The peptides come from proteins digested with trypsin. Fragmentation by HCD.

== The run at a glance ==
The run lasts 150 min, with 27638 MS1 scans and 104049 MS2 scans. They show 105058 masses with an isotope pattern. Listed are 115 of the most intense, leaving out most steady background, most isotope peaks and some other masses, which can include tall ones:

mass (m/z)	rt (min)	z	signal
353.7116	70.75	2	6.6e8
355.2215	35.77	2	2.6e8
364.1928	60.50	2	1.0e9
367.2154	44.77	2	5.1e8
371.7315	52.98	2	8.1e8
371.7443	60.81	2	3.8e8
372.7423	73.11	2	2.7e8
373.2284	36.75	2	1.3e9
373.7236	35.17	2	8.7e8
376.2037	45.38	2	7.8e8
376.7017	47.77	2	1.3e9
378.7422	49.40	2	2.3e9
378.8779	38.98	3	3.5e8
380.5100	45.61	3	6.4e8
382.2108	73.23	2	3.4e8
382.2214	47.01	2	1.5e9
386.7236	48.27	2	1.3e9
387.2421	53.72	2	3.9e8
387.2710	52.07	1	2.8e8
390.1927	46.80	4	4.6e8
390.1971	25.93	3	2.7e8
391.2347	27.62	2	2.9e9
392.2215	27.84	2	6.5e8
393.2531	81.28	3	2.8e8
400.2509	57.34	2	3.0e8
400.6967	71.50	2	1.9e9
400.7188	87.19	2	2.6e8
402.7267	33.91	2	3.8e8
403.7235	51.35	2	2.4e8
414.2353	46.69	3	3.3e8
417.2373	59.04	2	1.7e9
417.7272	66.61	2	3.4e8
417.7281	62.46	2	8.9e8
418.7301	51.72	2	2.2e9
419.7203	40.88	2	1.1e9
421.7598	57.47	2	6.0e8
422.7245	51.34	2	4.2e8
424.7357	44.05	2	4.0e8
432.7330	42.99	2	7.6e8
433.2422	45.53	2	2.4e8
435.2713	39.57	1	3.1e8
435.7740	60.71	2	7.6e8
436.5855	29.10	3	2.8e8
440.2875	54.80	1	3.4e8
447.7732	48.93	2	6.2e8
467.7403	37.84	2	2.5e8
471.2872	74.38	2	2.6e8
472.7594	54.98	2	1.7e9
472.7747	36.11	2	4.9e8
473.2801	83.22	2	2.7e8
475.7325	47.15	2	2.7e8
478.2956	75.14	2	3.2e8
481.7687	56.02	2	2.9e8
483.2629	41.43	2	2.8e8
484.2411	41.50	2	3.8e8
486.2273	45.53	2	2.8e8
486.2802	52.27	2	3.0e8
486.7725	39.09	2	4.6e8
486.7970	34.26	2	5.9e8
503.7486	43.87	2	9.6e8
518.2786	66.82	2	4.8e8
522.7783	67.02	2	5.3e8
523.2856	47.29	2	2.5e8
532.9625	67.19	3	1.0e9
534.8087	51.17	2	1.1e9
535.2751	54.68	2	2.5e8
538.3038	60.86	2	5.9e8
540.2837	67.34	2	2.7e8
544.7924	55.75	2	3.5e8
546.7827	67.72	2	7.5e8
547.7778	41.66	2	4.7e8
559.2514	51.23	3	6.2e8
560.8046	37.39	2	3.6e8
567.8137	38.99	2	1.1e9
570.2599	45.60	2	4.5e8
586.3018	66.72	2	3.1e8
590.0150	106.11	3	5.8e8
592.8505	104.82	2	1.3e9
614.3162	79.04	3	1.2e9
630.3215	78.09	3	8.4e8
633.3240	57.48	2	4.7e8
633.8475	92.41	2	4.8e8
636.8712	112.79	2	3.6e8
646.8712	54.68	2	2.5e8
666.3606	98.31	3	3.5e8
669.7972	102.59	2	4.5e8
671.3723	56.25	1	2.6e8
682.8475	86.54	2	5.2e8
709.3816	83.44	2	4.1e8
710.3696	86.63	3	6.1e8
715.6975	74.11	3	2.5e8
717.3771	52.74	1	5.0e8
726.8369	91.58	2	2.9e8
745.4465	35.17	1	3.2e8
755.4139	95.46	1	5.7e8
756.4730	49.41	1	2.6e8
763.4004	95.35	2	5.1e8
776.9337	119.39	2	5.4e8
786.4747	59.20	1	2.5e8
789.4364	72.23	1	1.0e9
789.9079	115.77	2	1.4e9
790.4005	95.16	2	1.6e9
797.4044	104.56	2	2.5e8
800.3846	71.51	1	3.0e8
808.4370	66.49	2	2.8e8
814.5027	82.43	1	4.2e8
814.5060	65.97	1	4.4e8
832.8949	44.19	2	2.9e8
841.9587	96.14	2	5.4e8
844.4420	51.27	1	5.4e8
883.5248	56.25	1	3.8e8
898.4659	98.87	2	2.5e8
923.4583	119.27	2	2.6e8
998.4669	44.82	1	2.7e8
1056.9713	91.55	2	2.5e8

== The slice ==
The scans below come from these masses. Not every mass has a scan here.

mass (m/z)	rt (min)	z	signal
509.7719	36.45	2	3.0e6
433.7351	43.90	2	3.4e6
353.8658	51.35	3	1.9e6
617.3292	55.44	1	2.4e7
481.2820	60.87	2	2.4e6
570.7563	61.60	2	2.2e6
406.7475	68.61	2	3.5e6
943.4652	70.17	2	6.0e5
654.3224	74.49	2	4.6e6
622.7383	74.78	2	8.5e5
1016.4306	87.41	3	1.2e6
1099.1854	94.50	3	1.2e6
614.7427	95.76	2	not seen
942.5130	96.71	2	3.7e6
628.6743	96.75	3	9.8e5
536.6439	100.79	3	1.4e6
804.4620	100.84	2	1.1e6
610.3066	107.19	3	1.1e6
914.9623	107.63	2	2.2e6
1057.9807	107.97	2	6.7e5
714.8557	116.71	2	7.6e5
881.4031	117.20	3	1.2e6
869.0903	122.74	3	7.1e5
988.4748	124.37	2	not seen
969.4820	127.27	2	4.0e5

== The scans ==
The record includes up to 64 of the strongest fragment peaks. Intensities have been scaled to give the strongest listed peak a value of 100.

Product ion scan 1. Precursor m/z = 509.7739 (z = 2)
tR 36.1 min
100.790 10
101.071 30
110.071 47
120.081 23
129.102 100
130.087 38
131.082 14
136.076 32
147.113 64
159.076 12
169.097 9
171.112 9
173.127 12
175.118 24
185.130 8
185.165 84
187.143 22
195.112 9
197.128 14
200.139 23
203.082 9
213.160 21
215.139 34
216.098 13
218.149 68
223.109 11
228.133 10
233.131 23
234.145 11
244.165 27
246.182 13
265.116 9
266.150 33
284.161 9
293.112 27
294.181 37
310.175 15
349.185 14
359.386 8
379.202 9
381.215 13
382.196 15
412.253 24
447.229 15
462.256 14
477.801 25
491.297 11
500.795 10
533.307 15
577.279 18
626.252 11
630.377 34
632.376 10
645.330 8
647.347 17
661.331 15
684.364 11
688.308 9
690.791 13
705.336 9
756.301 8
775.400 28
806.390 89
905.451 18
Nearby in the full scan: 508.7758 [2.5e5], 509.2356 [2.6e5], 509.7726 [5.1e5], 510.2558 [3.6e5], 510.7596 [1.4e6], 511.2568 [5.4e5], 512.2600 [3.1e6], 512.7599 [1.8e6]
Assigned peaks:
mz,ion
101.071,immonium Q
129.102,y1-H2O
130.087,y1-NH3
147.113,y1
185.165,a2
213.160,b2
246.182,y2
462.256,y4
577.279,y5
688.308,y6-NH3
705.336,y6
806.390,y7
905.451,y8
Suggested sequence: LVTQDSEVK
Confidence: 99%
Also possible: none

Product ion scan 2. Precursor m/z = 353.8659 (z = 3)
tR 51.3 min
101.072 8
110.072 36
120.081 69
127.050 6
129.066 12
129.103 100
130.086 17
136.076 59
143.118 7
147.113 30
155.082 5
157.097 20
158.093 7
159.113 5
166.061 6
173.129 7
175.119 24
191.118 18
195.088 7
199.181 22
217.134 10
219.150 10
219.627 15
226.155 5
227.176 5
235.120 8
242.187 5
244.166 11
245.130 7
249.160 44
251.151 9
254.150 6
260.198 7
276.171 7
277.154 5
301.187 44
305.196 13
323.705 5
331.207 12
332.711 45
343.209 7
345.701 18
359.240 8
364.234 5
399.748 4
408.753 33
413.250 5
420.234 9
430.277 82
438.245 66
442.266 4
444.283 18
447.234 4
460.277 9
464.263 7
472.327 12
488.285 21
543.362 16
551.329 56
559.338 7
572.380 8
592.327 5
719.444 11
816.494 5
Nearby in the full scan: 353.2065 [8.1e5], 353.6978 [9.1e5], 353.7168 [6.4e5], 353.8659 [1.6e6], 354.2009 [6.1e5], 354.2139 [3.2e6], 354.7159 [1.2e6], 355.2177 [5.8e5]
Assigned peaks:
mz,ion
101.072,a2
120.081,immonium F
129.066,b2
129.103,y1-H2O
130.086,y1-NH3
147.113,y1
242.187,y2-H2O
260.198,y2
399.748,y7-H2O++
408.753,y7++
444.283,y4
572.380,y5
719.444,y6
816.494,y7
Suggested sequence: AGDPFKPSLK
Confidence: 99%
Also possible: none

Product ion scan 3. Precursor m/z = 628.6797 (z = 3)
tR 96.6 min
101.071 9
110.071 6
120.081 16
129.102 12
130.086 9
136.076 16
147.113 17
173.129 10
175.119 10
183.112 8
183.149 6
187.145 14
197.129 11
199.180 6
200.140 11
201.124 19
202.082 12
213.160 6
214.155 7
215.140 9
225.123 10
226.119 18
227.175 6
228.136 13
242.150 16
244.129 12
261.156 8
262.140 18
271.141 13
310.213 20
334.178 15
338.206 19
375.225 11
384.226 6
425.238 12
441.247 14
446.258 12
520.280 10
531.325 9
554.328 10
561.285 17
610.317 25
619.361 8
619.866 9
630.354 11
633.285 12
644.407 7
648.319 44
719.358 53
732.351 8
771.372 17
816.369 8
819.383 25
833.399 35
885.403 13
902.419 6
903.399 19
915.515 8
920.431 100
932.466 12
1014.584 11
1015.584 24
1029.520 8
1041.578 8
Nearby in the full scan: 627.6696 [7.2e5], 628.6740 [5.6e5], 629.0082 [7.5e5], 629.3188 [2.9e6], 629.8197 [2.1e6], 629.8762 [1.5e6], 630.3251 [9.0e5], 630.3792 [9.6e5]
Assigned peaks:
mz,ion
101.071,immonium Q
129.102,y1-H2O
130.086,y1-NH3
147.113,y1
200.140,a2
228.136,b2
244.129,y2-NH3
261.156,y2
441.247,b4
554.328,b5
633.285,y5
732.351,y6
819.383,y7
932.466,y8
Suggested sequence: INNVIPTTVLSVDEQNK
Confidence: 90%
Also possible: none

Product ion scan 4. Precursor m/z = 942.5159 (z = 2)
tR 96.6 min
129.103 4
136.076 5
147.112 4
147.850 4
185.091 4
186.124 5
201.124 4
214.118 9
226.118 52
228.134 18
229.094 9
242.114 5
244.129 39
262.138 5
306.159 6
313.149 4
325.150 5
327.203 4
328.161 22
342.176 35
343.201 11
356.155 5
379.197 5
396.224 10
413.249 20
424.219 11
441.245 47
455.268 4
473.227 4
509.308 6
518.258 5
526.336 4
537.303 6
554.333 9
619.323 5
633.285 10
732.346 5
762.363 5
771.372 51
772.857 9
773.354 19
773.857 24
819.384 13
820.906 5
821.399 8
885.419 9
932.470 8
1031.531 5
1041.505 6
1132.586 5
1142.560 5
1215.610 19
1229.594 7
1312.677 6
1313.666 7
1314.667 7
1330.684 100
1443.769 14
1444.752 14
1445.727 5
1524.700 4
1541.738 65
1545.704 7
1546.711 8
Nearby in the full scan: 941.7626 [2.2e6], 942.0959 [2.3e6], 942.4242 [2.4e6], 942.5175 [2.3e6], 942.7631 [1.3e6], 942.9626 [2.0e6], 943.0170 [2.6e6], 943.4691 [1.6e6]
The same neutral mass as scan 3, at another charge and at about the same time. Shared peaks include that scan's b2, b4, b5, y1, y5, y6, y7 and y8.
Assigned peaks:
mz,ion
129.103,y1-H2O
147.112,y1
186.124,internal-NV-CO
201.124,internal-TV
214.118,internal-NV
228.134,b2
229.094,internal-NN
244.129,y2-NH3
325.150,b3-NH3
327.203,internal-NVI
328.161,internal-NNV
342.176,b3
413.249,a4
424.219,b4-NH3
441.245,b4
518.258,y4
526.336,a5
537.303,b5-NH3
554.333,b5
633.285,y5
732.346,y6
819.384,y7
932.470,y8
1031.531,y9
1132.586,y10
1215.610,y11-H2O
1312.677,y12-H2O
1313.666,y12-NH3
1314.667,y12-NH3 M+1
1330.684,y12
1443.769,y13
Suggested sequence: INNVIPTTVLSVDEQNK
Confidence: 90%
Also possible: none

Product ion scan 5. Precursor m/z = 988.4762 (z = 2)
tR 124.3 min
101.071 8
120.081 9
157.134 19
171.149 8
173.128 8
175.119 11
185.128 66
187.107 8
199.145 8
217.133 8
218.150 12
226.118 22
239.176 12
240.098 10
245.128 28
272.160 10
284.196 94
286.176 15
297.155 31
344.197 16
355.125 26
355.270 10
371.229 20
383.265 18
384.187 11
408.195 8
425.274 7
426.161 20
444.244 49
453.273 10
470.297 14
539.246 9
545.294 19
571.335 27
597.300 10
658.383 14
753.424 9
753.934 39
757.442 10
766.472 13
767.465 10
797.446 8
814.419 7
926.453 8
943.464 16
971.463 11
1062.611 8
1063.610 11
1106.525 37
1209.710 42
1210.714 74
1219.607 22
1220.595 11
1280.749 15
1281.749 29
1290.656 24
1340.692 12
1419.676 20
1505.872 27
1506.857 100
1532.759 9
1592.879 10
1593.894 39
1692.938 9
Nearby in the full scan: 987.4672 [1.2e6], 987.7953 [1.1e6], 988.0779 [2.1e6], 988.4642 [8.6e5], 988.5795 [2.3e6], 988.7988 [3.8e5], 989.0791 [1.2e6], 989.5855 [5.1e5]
Assigned peaks:
mz,ion
101.071,immonium Q
175.119,y1
240.098,b2-H2O
355.125,b3-H2O
426.161,b4-H2O
539.246,b5-H2O
571.335,y4
814.419,y6
943.464,y7
1106.525,y8
1219.607,y9
1290.656,y10
1419.676,y11
1532.759,y12
Suggested sequence: EQDALEALYENEPWIR
Confidence: 99%
Also possible: none

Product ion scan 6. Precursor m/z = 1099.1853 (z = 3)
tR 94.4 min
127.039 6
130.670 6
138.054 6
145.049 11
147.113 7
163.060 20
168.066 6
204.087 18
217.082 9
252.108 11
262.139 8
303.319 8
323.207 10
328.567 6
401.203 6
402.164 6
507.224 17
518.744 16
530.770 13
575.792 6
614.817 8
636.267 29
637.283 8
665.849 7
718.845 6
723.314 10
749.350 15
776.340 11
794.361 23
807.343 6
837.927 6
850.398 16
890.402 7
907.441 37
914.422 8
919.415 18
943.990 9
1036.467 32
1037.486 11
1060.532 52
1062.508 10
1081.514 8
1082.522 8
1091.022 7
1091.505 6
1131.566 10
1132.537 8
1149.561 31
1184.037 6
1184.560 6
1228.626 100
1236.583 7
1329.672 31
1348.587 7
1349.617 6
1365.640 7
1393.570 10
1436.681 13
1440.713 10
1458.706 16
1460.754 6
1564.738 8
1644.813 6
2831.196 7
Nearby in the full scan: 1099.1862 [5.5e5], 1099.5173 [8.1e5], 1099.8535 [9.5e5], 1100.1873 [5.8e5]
Assigned peaks:
mz,ion
147.113,y1
217.082,internal-SE
252.108,b2
262.139,y2
401.203,internal-SAIE
402.164,internal-ASEN
507.224,y4
518.744,b9++
530.770,y9++
614.817,y11++
636.267,y5
718.845,b13++
723.314,b6
749.350,y6
776.340,b7-H2O
794.361,b7
850.398,y7
890.402,b8-NH3
907.441,b8
919.415,b17++
1036.467,b9
1060.532,y9
1131.566,y10
1132.537,b10-NH3
1149.561,b10
1228.626,y11
1236.583,b11
1329.672,y12
1348.587,b12-NH3
1365.640,b12
1436.681,b13
1440.713,y13-H2O
1458.706,y13
Suggested sequence: NHQQQSAIELSEASENAETPAPLTLENMDK
Confidence: 99%
Also possible: none

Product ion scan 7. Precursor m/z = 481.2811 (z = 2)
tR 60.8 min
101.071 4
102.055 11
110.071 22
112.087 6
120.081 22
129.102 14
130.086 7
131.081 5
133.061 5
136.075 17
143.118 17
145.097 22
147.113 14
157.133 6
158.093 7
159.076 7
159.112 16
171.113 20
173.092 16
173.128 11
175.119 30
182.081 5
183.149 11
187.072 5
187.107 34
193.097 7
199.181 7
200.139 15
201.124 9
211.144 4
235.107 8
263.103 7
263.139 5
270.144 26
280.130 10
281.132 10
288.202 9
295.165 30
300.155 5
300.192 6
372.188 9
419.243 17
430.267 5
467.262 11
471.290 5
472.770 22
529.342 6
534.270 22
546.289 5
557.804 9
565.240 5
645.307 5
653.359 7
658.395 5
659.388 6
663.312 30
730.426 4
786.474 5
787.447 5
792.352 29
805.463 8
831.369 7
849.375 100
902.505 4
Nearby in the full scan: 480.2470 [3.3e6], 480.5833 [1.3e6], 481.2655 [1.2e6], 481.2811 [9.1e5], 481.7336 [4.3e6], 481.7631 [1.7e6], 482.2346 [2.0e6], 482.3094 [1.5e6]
Assigned peaks:
mz,ion
102.055,immonium E
112.087,immonium R-NH3
120.081,immonium F
158.093,y1-NH3
175.119,y1
472.770,precursor-NH3++
529.342,y5
658.395,y6
659.388,b5
730.426,b6
787.447,b7
805.463,y7
Suggested sequence: RFELLAGR
Confidence: 90%
Also possible: none

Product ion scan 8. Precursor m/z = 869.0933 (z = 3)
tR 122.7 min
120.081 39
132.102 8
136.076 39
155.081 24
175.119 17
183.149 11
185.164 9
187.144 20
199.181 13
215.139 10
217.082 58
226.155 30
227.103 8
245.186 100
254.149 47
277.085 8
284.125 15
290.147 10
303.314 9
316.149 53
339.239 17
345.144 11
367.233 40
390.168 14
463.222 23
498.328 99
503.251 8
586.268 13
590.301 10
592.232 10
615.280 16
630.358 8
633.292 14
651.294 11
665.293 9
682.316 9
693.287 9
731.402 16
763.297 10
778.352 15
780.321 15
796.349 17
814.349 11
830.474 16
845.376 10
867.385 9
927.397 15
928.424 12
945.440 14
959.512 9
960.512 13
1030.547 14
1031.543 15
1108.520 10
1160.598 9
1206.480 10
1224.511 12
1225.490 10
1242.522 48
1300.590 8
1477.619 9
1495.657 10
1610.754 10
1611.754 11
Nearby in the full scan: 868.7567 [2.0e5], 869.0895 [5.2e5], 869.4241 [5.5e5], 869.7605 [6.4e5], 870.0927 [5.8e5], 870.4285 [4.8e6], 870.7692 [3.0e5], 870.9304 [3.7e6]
Assigned peaks:
mz,ion
120.081,immonium F
136.076,immonium Y
155.081,b2-H2O
175.119,y1
290.147,y2
630.358,y5
731.402,y6
830.474,y7
928.424,b9-NH3
945.440,b9
959.512,y8
1030.547,y9
1031.543,y9 M+1
Suggested sequence: ATLHYNGSTPADAFEAEVTNILDR
Confidence: 90%
Also possible: none

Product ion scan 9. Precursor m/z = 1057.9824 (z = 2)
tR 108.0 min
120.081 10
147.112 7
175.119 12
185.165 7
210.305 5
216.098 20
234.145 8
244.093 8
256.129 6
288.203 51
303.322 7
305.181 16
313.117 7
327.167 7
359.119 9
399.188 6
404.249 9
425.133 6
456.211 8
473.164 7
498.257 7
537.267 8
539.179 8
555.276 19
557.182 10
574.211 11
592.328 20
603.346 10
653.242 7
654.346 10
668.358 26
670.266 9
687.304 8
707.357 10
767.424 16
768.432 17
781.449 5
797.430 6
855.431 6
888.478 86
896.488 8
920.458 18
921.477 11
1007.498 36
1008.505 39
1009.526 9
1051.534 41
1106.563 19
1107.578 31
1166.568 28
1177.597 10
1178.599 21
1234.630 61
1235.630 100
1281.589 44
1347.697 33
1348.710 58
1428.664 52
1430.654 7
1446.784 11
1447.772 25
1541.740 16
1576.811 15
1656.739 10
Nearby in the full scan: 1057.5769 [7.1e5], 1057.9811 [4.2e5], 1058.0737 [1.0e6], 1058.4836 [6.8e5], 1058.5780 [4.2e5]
Assigned peaks:
mz,ion
120.081,immonium F
175.119,y1
216.098,b2
288.203,y2
313.117,b3-NH3
359.119,internal-NED
473.164,internal-NNED
557.182,b5-NH3
574.211,b5
603.346,y5
670.266,b6-NH3
888.478,y8
1051.534,y9
1166.568,y10
1281.589,y11
1428.664,y12
1541.740,y13
Suggested sequence: TNNEDLFDDYPSTSLDIR
Confidence: 99%
Also possible: none

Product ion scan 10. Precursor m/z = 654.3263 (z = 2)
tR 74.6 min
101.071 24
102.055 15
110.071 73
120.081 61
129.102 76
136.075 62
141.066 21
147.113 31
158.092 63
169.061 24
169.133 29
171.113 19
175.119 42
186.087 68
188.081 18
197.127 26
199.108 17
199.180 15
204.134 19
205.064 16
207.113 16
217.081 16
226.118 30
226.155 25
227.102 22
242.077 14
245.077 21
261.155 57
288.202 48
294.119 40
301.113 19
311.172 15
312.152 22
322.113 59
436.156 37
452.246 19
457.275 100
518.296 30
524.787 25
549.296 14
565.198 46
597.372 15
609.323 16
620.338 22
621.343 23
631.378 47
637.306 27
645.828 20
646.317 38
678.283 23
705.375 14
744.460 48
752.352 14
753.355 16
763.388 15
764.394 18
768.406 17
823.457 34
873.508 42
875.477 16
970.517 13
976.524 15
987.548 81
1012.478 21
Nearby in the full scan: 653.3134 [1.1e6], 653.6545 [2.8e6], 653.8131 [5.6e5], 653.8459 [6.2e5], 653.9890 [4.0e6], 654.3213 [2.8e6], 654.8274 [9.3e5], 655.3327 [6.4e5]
Assigned peaks:
mz,ion
101.071,immonium Q
102.055,immonium E
129.102,y1-H2O
136.075,immonium Y
147.113,y1
204.134,y2
242.077,b3-H2O
524.787,y9++
609.323,y5
705.375,y6-NH3
823.457,y7
Suggested sequence: GDSPQTLYELGK
Confidence: 90%
Also possible: none

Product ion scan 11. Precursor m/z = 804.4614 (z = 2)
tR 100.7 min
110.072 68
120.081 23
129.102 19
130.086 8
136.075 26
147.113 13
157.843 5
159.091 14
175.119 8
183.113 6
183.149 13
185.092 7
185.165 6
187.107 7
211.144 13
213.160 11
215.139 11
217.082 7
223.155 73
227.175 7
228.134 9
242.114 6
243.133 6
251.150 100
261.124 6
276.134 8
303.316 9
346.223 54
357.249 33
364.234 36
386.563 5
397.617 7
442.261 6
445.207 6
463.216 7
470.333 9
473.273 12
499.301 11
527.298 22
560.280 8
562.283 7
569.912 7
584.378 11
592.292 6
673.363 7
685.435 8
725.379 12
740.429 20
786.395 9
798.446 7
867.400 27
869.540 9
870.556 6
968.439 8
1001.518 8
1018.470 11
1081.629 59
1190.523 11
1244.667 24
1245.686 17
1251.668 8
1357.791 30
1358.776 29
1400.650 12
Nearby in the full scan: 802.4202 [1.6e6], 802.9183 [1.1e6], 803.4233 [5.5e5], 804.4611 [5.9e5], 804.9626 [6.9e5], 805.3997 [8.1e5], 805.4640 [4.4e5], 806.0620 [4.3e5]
Assigned peaks:
mz,ion
110.072,immonium H
129.102,y1-H2O
130.086,y1-NH3
136.075,immonium Y
147.113,y1
183.149,internal-LP-CO
211.144,internal-LP
223.155,a2
227.175,internal-LL
228.134,internal-NL
251.150,b2
261.124,internal-YP
346.223,b3-H2O
357.249,y3
364.234,b3
470.333,y4
499.301,a4
527.298,b4
584.378,y5
869.540,y8
1081.629,y10
1251.668,b11
Suggested sequence: HLLYPDIATNLPLK
Confidence: 99%
Also possible: none

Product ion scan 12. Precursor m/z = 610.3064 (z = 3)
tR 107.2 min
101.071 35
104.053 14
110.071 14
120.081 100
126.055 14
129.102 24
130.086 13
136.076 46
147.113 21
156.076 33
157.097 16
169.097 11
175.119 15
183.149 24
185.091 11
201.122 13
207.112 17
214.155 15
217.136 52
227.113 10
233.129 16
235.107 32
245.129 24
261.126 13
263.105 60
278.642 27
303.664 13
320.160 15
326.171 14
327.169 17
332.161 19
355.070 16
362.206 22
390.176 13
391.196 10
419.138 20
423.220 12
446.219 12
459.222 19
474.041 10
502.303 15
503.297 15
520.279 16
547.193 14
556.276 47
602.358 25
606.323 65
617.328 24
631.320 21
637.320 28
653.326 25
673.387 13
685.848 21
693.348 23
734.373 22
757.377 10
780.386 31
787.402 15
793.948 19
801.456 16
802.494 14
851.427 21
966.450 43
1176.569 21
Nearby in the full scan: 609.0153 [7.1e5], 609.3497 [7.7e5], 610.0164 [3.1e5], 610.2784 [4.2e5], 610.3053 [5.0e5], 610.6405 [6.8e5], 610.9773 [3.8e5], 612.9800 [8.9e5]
Assigned peaks:
mz,ion
101.071,immonium Q
120.081,immonium F
129.102,y1-H2O
130.086,y1-NH3
147.113,y1
157.097,internal-SP-CO
185.091,internal-SP
235.107,a2
245.129,internal-PF
263.105,b2
303.664,y5++
326.171,internal-PID
332.161,internal-SPF
362.206,y3
423.220,internal-PPID
459.222,b4
502.303,internal-PPPPI
556.276,b5
606.323,y5
617.328,internal-PPPPID
637.320,y12++
653.326,b6
685.848,y13++
693.348,y6
734.373,y14++
780.386,y7
851.427,y8
966.450,y9
1176.569,y11
Suggested sequence: FDVPPPPIDASSPFSQK
Confidence: 99%
Also possible: none

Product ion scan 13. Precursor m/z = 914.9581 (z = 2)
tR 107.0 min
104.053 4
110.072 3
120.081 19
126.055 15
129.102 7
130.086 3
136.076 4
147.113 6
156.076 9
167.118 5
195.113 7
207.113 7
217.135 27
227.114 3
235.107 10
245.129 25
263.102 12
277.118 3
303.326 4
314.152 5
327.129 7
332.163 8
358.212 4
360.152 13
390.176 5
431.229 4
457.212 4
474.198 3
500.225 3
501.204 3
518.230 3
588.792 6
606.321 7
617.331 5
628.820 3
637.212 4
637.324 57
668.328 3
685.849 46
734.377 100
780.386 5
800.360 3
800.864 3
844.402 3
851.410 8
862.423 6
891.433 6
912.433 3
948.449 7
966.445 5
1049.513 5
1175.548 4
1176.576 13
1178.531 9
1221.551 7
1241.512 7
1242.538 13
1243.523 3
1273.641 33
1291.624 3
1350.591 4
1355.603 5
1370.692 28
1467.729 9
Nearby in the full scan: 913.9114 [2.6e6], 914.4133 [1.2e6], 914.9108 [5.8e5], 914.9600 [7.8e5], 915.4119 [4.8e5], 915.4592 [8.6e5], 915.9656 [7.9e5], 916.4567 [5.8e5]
Same neutral mass as scan 12, in a different charge state and at about the same time. Recurring here: that scan's y5, y7, y8, y9, y11, y12++, y13++ and y14++.
Assigned peaks:
mz,ion
120.081,immonium F
129.102,y1-H2O
130.086,y1-NH3
147.113,y1
167.118,internal-PP-CO
195.113,internal-PP
217.135,internal-PF-CO
235.107,a2
245.129,internal-PF
263.102,b2
588.792,y11++
606.321,y5
617.331,internal-PPPPID
628.820,y12-NH3++
637.324,y12++
685.849,y13++
734.377,y14++
780.386,y7
851.410,y8
948.449,y9-H2O
966.445,y9
1049.513,b10
1176.576,y11
1273.641,y12
1370.692,y13
1467.729,b14
Suggested sequence: FDVPPPPIDASSPFSQK
Confidence: 99%
Also possible: none

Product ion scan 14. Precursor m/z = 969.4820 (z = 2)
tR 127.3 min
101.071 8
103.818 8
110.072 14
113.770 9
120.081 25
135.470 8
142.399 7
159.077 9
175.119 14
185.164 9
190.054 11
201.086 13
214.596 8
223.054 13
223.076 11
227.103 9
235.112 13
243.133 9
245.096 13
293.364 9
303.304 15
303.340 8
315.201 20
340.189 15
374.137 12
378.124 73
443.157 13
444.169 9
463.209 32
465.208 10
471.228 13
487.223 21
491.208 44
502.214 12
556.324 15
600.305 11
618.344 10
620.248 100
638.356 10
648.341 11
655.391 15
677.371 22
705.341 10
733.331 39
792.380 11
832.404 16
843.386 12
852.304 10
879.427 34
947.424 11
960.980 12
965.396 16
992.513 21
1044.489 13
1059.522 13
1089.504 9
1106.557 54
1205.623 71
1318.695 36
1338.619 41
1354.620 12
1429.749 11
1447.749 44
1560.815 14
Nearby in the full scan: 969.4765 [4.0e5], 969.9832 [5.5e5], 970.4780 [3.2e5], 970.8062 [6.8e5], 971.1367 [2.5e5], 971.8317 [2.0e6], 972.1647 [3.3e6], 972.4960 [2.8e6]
Assigned peaks:
mz,ion
110.072,immonium H
120.081,immonium F
175.119,y1
223.054,b2-H2O
243.133,internal-LE
378.124,b3
463.209,a4
465.208,b8-NH3++
491.208,b4
620.248,b5
677.371,y6
705.341,a6
733.331,b6
832.404,b7
879.427,y8
992.513,y9
1059.522,b9
1106.557,y10
1205.623,y11
1318.695,y12
1429.749,y13-H2O
1447.749,y13
1560.815,y14
Suggested sequence: C[Pyro-carbamidomethyl]PHLEIVNLSDNAFGLR
Confidence: 70%
Also possible: none

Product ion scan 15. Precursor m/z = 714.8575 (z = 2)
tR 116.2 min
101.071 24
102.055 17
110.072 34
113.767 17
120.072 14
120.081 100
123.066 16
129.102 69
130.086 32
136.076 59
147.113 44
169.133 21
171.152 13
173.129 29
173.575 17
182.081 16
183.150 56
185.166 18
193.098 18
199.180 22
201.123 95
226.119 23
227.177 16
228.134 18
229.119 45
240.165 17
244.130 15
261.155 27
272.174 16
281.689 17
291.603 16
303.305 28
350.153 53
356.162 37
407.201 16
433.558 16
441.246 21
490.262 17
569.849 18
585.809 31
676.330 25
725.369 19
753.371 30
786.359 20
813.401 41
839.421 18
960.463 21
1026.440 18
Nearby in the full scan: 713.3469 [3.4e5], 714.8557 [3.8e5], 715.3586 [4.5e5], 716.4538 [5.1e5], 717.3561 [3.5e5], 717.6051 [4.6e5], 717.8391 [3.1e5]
Assigned peaks:
mz,ion
101.071,immonium Q
110.072,immonium H
120.081,immonium F
129.102,y1-H2O
130.086,y1-NH3
147.113,y1
244.130,y2-NH3
261.155,y2
356.162,b3
407.201,y7++
490.262,y5
585.809,y10++
676.330,y6
753.371,b6
813.401,y7
960.463,y8
Suggested sequence: [Gln->pyro-Glu]-QFPIFHWSAANK
Confidence: 99%
Also possible: none

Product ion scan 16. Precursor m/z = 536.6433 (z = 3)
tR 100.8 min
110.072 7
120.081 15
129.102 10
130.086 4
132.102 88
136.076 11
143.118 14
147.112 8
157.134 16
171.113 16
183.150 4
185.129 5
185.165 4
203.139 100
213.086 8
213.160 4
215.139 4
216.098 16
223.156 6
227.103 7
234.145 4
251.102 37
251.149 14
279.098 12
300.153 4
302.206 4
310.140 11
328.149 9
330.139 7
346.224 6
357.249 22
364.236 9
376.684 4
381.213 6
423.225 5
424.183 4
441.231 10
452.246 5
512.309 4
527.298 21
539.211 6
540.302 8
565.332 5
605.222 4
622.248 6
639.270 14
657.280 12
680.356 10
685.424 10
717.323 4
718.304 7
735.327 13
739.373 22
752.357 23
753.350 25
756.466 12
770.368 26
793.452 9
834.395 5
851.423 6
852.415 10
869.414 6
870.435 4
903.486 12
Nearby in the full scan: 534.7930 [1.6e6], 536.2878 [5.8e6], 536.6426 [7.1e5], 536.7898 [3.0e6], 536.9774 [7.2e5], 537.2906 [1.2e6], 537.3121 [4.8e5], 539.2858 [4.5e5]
The same neutral mass as scan 11, at another charge and at about the same time. Shared peaks include scan 11's b2, b3, b4, y1 and y3.
Assigned peaks:
mz,ion
110.072,immonium H
129.102,y1-H2O
130.086,y1-NH3
136.076,immonium Y
147.112,y1
223.156,a2
251.149,b2
346.224,b3-H2O
357.249,y3
364.236,b3
527.298,b4
685.424,y6
739.373,b6
756.466,y7
Suggested sequence: HLLYPDIATNLPLK
Confidence: 99%
Also possible: none
Looks chimeric with: DYIDLAFSK (2+, m/z 536.27): y2 234.145, b2 279.098, y3 381.213, y4 452.246, y5 565.332, y6 680.356

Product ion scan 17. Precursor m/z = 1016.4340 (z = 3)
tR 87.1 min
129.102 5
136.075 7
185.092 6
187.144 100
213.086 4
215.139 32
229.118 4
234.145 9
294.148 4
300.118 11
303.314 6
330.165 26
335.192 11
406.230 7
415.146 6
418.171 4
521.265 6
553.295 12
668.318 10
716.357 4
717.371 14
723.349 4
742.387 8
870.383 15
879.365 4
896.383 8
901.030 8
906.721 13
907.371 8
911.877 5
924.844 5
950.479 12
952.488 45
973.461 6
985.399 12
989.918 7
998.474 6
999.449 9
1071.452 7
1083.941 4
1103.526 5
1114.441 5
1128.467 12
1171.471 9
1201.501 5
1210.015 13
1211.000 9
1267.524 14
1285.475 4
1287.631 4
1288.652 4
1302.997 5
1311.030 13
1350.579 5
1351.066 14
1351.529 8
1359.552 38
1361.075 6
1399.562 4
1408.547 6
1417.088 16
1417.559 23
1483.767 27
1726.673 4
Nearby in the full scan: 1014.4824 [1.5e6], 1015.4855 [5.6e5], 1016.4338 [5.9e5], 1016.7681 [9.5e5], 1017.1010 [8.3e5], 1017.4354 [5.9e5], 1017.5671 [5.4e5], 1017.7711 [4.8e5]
Assigned peaks:
mz,ion
129.102,y1-H2O
136.075,immonium Y
185.092,internal-PS
187.144,a2
213.086,internal-DP
215.139,b2
229.118,internal-LD
234.145,y2
300.118,internal-DPS
330.165,b3
335.192,y3
406.230,y4
415.146,internal-DPSD
553.295,y5
668.318,y6
870.383,y8
911.877,y16++
985.399,y9
989.918,y17++
1071.452,y18++
1114.441,y10
1128.467,y19++
1171.471,y11
1201.501,y20-NH3++
1210.015,y20++
1267.524,y21++
1311.030,y22++
1350.579,y23-H2O++
1351.066,y23-NH3++
1359.552,y23++
1399.562,y13
1408.547,y24-NH3++
1417.088,y24++
Suggested sequence: TLDPSDYNYRPYYNNGEDSDDFATSK
Confidence: 99%
Also possible: none

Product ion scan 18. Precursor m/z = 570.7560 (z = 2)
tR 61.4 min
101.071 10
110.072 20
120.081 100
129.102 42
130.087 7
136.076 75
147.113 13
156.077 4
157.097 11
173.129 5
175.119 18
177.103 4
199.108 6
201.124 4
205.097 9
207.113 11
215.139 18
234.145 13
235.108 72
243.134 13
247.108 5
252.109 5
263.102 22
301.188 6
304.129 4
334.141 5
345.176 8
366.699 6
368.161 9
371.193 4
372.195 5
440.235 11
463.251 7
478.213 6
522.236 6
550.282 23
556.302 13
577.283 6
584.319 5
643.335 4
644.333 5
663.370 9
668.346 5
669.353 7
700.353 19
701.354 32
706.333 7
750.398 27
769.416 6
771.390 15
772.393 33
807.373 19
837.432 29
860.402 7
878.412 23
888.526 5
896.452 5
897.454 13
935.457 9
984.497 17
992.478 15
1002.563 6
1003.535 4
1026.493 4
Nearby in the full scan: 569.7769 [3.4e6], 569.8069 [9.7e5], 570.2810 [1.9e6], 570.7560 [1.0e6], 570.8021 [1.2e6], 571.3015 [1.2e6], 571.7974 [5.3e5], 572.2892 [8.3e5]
Assigned peaks:
mz,ion
120.081,immonium F
129.102,y1-H2O
130.087,y1-NH3
147.113,y1
234.145,y2
235.108,a2
263.102,b2
334.141,b3
345.176,y3-H2O
478.213,y4
577.283,y5
706.333,y6
807.373,y7
860.402,y8-H2O
878.412,y8
Suggested sequence: DFATEVDESK
Confidence: 99%
Also possible: none

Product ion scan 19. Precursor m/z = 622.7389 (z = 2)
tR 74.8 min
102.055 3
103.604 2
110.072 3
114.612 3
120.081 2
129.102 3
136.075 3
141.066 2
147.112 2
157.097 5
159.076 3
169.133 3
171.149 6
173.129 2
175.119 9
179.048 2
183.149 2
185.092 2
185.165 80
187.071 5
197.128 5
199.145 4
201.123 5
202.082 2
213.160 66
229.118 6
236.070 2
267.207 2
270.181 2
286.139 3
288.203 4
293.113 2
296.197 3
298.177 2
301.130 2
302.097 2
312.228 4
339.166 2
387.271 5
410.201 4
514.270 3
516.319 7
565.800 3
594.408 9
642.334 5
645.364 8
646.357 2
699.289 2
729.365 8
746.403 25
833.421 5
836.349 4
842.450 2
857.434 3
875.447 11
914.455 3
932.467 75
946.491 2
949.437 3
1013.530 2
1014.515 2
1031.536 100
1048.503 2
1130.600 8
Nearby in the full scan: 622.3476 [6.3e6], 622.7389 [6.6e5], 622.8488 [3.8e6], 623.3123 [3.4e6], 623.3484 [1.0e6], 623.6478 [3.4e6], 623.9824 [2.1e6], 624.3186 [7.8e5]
Assigned peaks: -
Suggested sequence: no peptide assigned

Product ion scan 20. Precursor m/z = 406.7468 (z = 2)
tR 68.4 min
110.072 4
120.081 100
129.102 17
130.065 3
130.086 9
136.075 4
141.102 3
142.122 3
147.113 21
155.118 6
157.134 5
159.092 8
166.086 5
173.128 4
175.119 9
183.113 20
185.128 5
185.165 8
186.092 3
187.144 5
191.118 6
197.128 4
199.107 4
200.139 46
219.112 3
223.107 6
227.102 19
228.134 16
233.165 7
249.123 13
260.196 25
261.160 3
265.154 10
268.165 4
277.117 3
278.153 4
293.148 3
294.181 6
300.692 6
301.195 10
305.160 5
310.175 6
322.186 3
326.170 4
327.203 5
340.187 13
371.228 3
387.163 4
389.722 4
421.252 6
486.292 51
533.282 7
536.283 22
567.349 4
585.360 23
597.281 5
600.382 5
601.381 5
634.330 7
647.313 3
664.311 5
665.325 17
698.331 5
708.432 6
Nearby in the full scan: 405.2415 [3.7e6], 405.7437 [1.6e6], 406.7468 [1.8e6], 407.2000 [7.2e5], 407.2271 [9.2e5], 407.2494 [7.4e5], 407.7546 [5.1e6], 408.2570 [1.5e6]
Assigned peaks:
mz,ion
129.102,y1-H2O
130.086,y1-NH3
147.113,y1
200.139,a2
228.134,b2
260.196,y2
310.175,b3-NH3
326.170,internal-VPE
327.203,b3
340.187,internal-PEL
371.228,y3-H2O
486.292,y4
567.349,y5-H2O
585.360,y5
Suggested sequence: NLVPELK
Confidence: 45%
Also possible: none

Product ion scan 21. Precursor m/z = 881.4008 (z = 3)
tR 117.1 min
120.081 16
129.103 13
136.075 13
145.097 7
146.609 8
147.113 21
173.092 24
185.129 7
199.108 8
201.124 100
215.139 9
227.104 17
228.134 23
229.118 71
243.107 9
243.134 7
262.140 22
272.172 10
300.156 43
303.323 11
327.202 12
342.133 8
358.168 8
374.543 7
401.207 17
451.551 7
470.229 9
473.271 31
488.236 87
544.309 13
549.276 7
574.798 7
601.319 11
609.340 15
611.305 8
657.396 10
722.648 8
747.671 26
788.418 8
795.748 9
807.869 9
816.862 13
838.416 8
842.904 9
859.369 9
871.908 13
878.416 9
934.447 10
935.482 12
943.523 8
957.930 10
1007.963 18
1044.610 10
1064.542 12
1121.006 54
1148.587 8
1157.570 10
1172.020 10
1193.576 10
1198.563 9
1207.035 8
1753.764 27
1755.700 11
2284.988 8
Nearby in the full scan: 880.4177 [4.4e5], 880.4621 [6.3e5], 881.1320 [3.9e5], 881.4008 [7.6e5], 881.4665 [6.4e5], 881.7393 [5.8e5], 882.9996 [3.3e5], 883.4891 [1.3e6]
Assigned peaks:
mz,ion
120.081,immonium F
129.103,y1-H2O
136.075,immonium Y
145.097,internal-AT-CO
147.113,y1
173.092,internal-AT
185.129,internal-IA
199.108,internal-TP
201.124,a2
227.104,internal-PE
229.118,b2
262.140,y2
300.156,b3
342.133,internal-PED
401.207,b4
470.229,y4-H2O
488.236,y4
601.319,y5
1007.963,y16++
1121.006,y18++
Suggested sequence: DIATPETDDSIYDRDWFLPEDK selected as M+1
Confidence: 90%
Also possible: none

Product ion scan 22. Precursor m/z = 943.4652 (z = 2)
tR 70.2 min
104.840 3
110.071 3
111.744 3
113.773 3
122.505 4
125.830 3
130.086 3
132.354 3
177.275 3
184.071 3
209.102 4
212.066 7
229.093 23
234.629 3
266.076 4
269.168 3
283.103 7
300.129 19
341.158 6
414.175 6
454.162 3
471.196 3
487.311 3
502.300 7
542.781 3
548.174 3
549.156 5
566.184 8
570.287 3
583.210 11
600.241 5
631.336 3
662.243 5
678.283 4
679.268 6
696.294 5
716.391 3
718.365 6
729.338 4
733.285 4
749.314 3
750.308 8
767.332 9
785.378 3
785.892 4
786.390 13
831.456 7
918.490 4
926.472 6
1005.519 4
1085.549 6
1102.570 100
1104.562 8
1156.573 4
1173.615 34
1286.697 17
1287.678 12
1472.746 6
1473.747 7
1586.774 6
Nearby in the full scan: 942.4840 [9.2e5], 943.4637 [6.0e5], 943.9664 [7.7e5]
Assigned peaks:
mz,ion
130.086,y1-NH3
212.066,b2-NH3
229.093,b2
283.103,b3-NH3
300.129,b3
414.175,b4
454.162,b5-NH3
471.196,b5
502.300,y4
542.781,y10-H2O++
583.210,b6-NH3
600.241,b6
631.336,y5
696.294,b7-NH3
718.365,y6
767.332,b8-NH3
785.378,y15-NH3++
831.456,y7
918.490,y8
1005.519,y9
1085.549,y10-NH3
1102.570,y10
1156.573,y11-NH3
1173.615,y11
1286.697,y12
1472.746,y14
1473.747,y14 M+1
1586.774,y15
Suggested sequence: NNANGELAPSSLSEQNLK
Confidence: 99%
Also possible: none

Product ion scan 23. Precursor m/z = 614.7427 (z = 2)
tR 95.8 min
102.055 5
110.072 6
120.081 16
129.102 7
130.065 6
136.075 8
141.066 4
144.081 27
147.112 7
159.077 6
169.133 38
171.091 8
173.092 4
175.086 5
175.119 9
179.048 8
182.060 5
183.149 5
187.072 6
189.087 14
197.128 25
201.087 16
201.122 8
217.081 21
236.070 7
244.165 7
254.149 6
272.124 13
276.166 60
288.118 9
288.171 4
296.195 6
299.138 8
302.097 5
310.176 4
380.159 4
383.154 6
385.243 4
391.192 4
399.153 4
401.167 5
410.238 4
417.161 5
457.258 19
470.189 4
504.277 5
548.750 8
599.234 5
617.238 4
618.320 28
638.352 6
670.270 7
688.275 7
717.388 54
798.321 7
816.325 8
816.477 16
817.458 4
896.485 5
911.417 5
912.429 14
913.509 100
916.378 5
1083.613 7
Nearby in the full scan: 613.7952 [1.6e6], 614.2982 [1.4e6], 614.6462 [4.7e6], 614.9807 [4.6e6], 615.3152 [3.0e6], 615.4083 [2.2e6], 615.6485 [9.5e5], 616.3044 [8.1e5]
Assigned peaks: -
Suggested sequence: no reliable match

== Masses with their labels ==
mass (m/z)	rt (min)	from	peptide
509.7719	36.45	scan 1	LVTQDSEVK
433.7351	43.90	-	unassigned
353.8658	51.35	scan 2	AGDPFKPSLK
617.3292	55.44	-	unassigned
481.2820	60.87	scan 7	RFELLAGR
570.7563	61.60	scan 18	DFATEVDESK
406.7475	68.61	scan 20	NLVPELK (only a guess)
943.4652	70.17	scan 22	NNANGELAPSSLSEQNLK
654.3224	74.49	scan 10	GDSPQTLYELGK
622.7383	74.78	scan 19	unassigned
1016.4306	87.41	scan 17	TLDPSDYNYRPYYNNGEDSDDFATSK
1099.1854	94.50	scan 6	NHQQQSAIELSEASENAETPAPLTLENMDK
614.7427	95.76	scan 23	unassigned
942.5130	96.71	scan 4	INNVIPTTVLSVDEQNK
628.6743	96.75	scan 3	INNVIPTTVLSVDEQNK
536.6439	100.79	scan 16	HLLYPDIATNLPLK
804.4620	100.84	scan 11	HLLYPDIATNLPLK
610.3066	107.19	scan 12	FDVPPPPIDASSPFSQK
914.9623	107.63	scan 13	FDVPPPPIDASSPFSQK
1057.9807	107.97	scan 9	TNNEDLFDDYPSTSLDIR
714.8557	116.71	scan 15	[Gln->pyro-Glu]-QFPIFHWSAANK
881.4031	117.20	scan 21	DIATPETDDSIYDRDWFLPEDK selected as M+1
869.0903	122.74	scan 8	ATLHYNGSTPADAFEAEVTNILDR
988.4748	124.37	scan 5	EQDALEALYENEPWIR
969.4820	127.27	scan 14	C[Pyro-carbamidomethyl]PHLEIVNLSDNAFGLR (uncertain)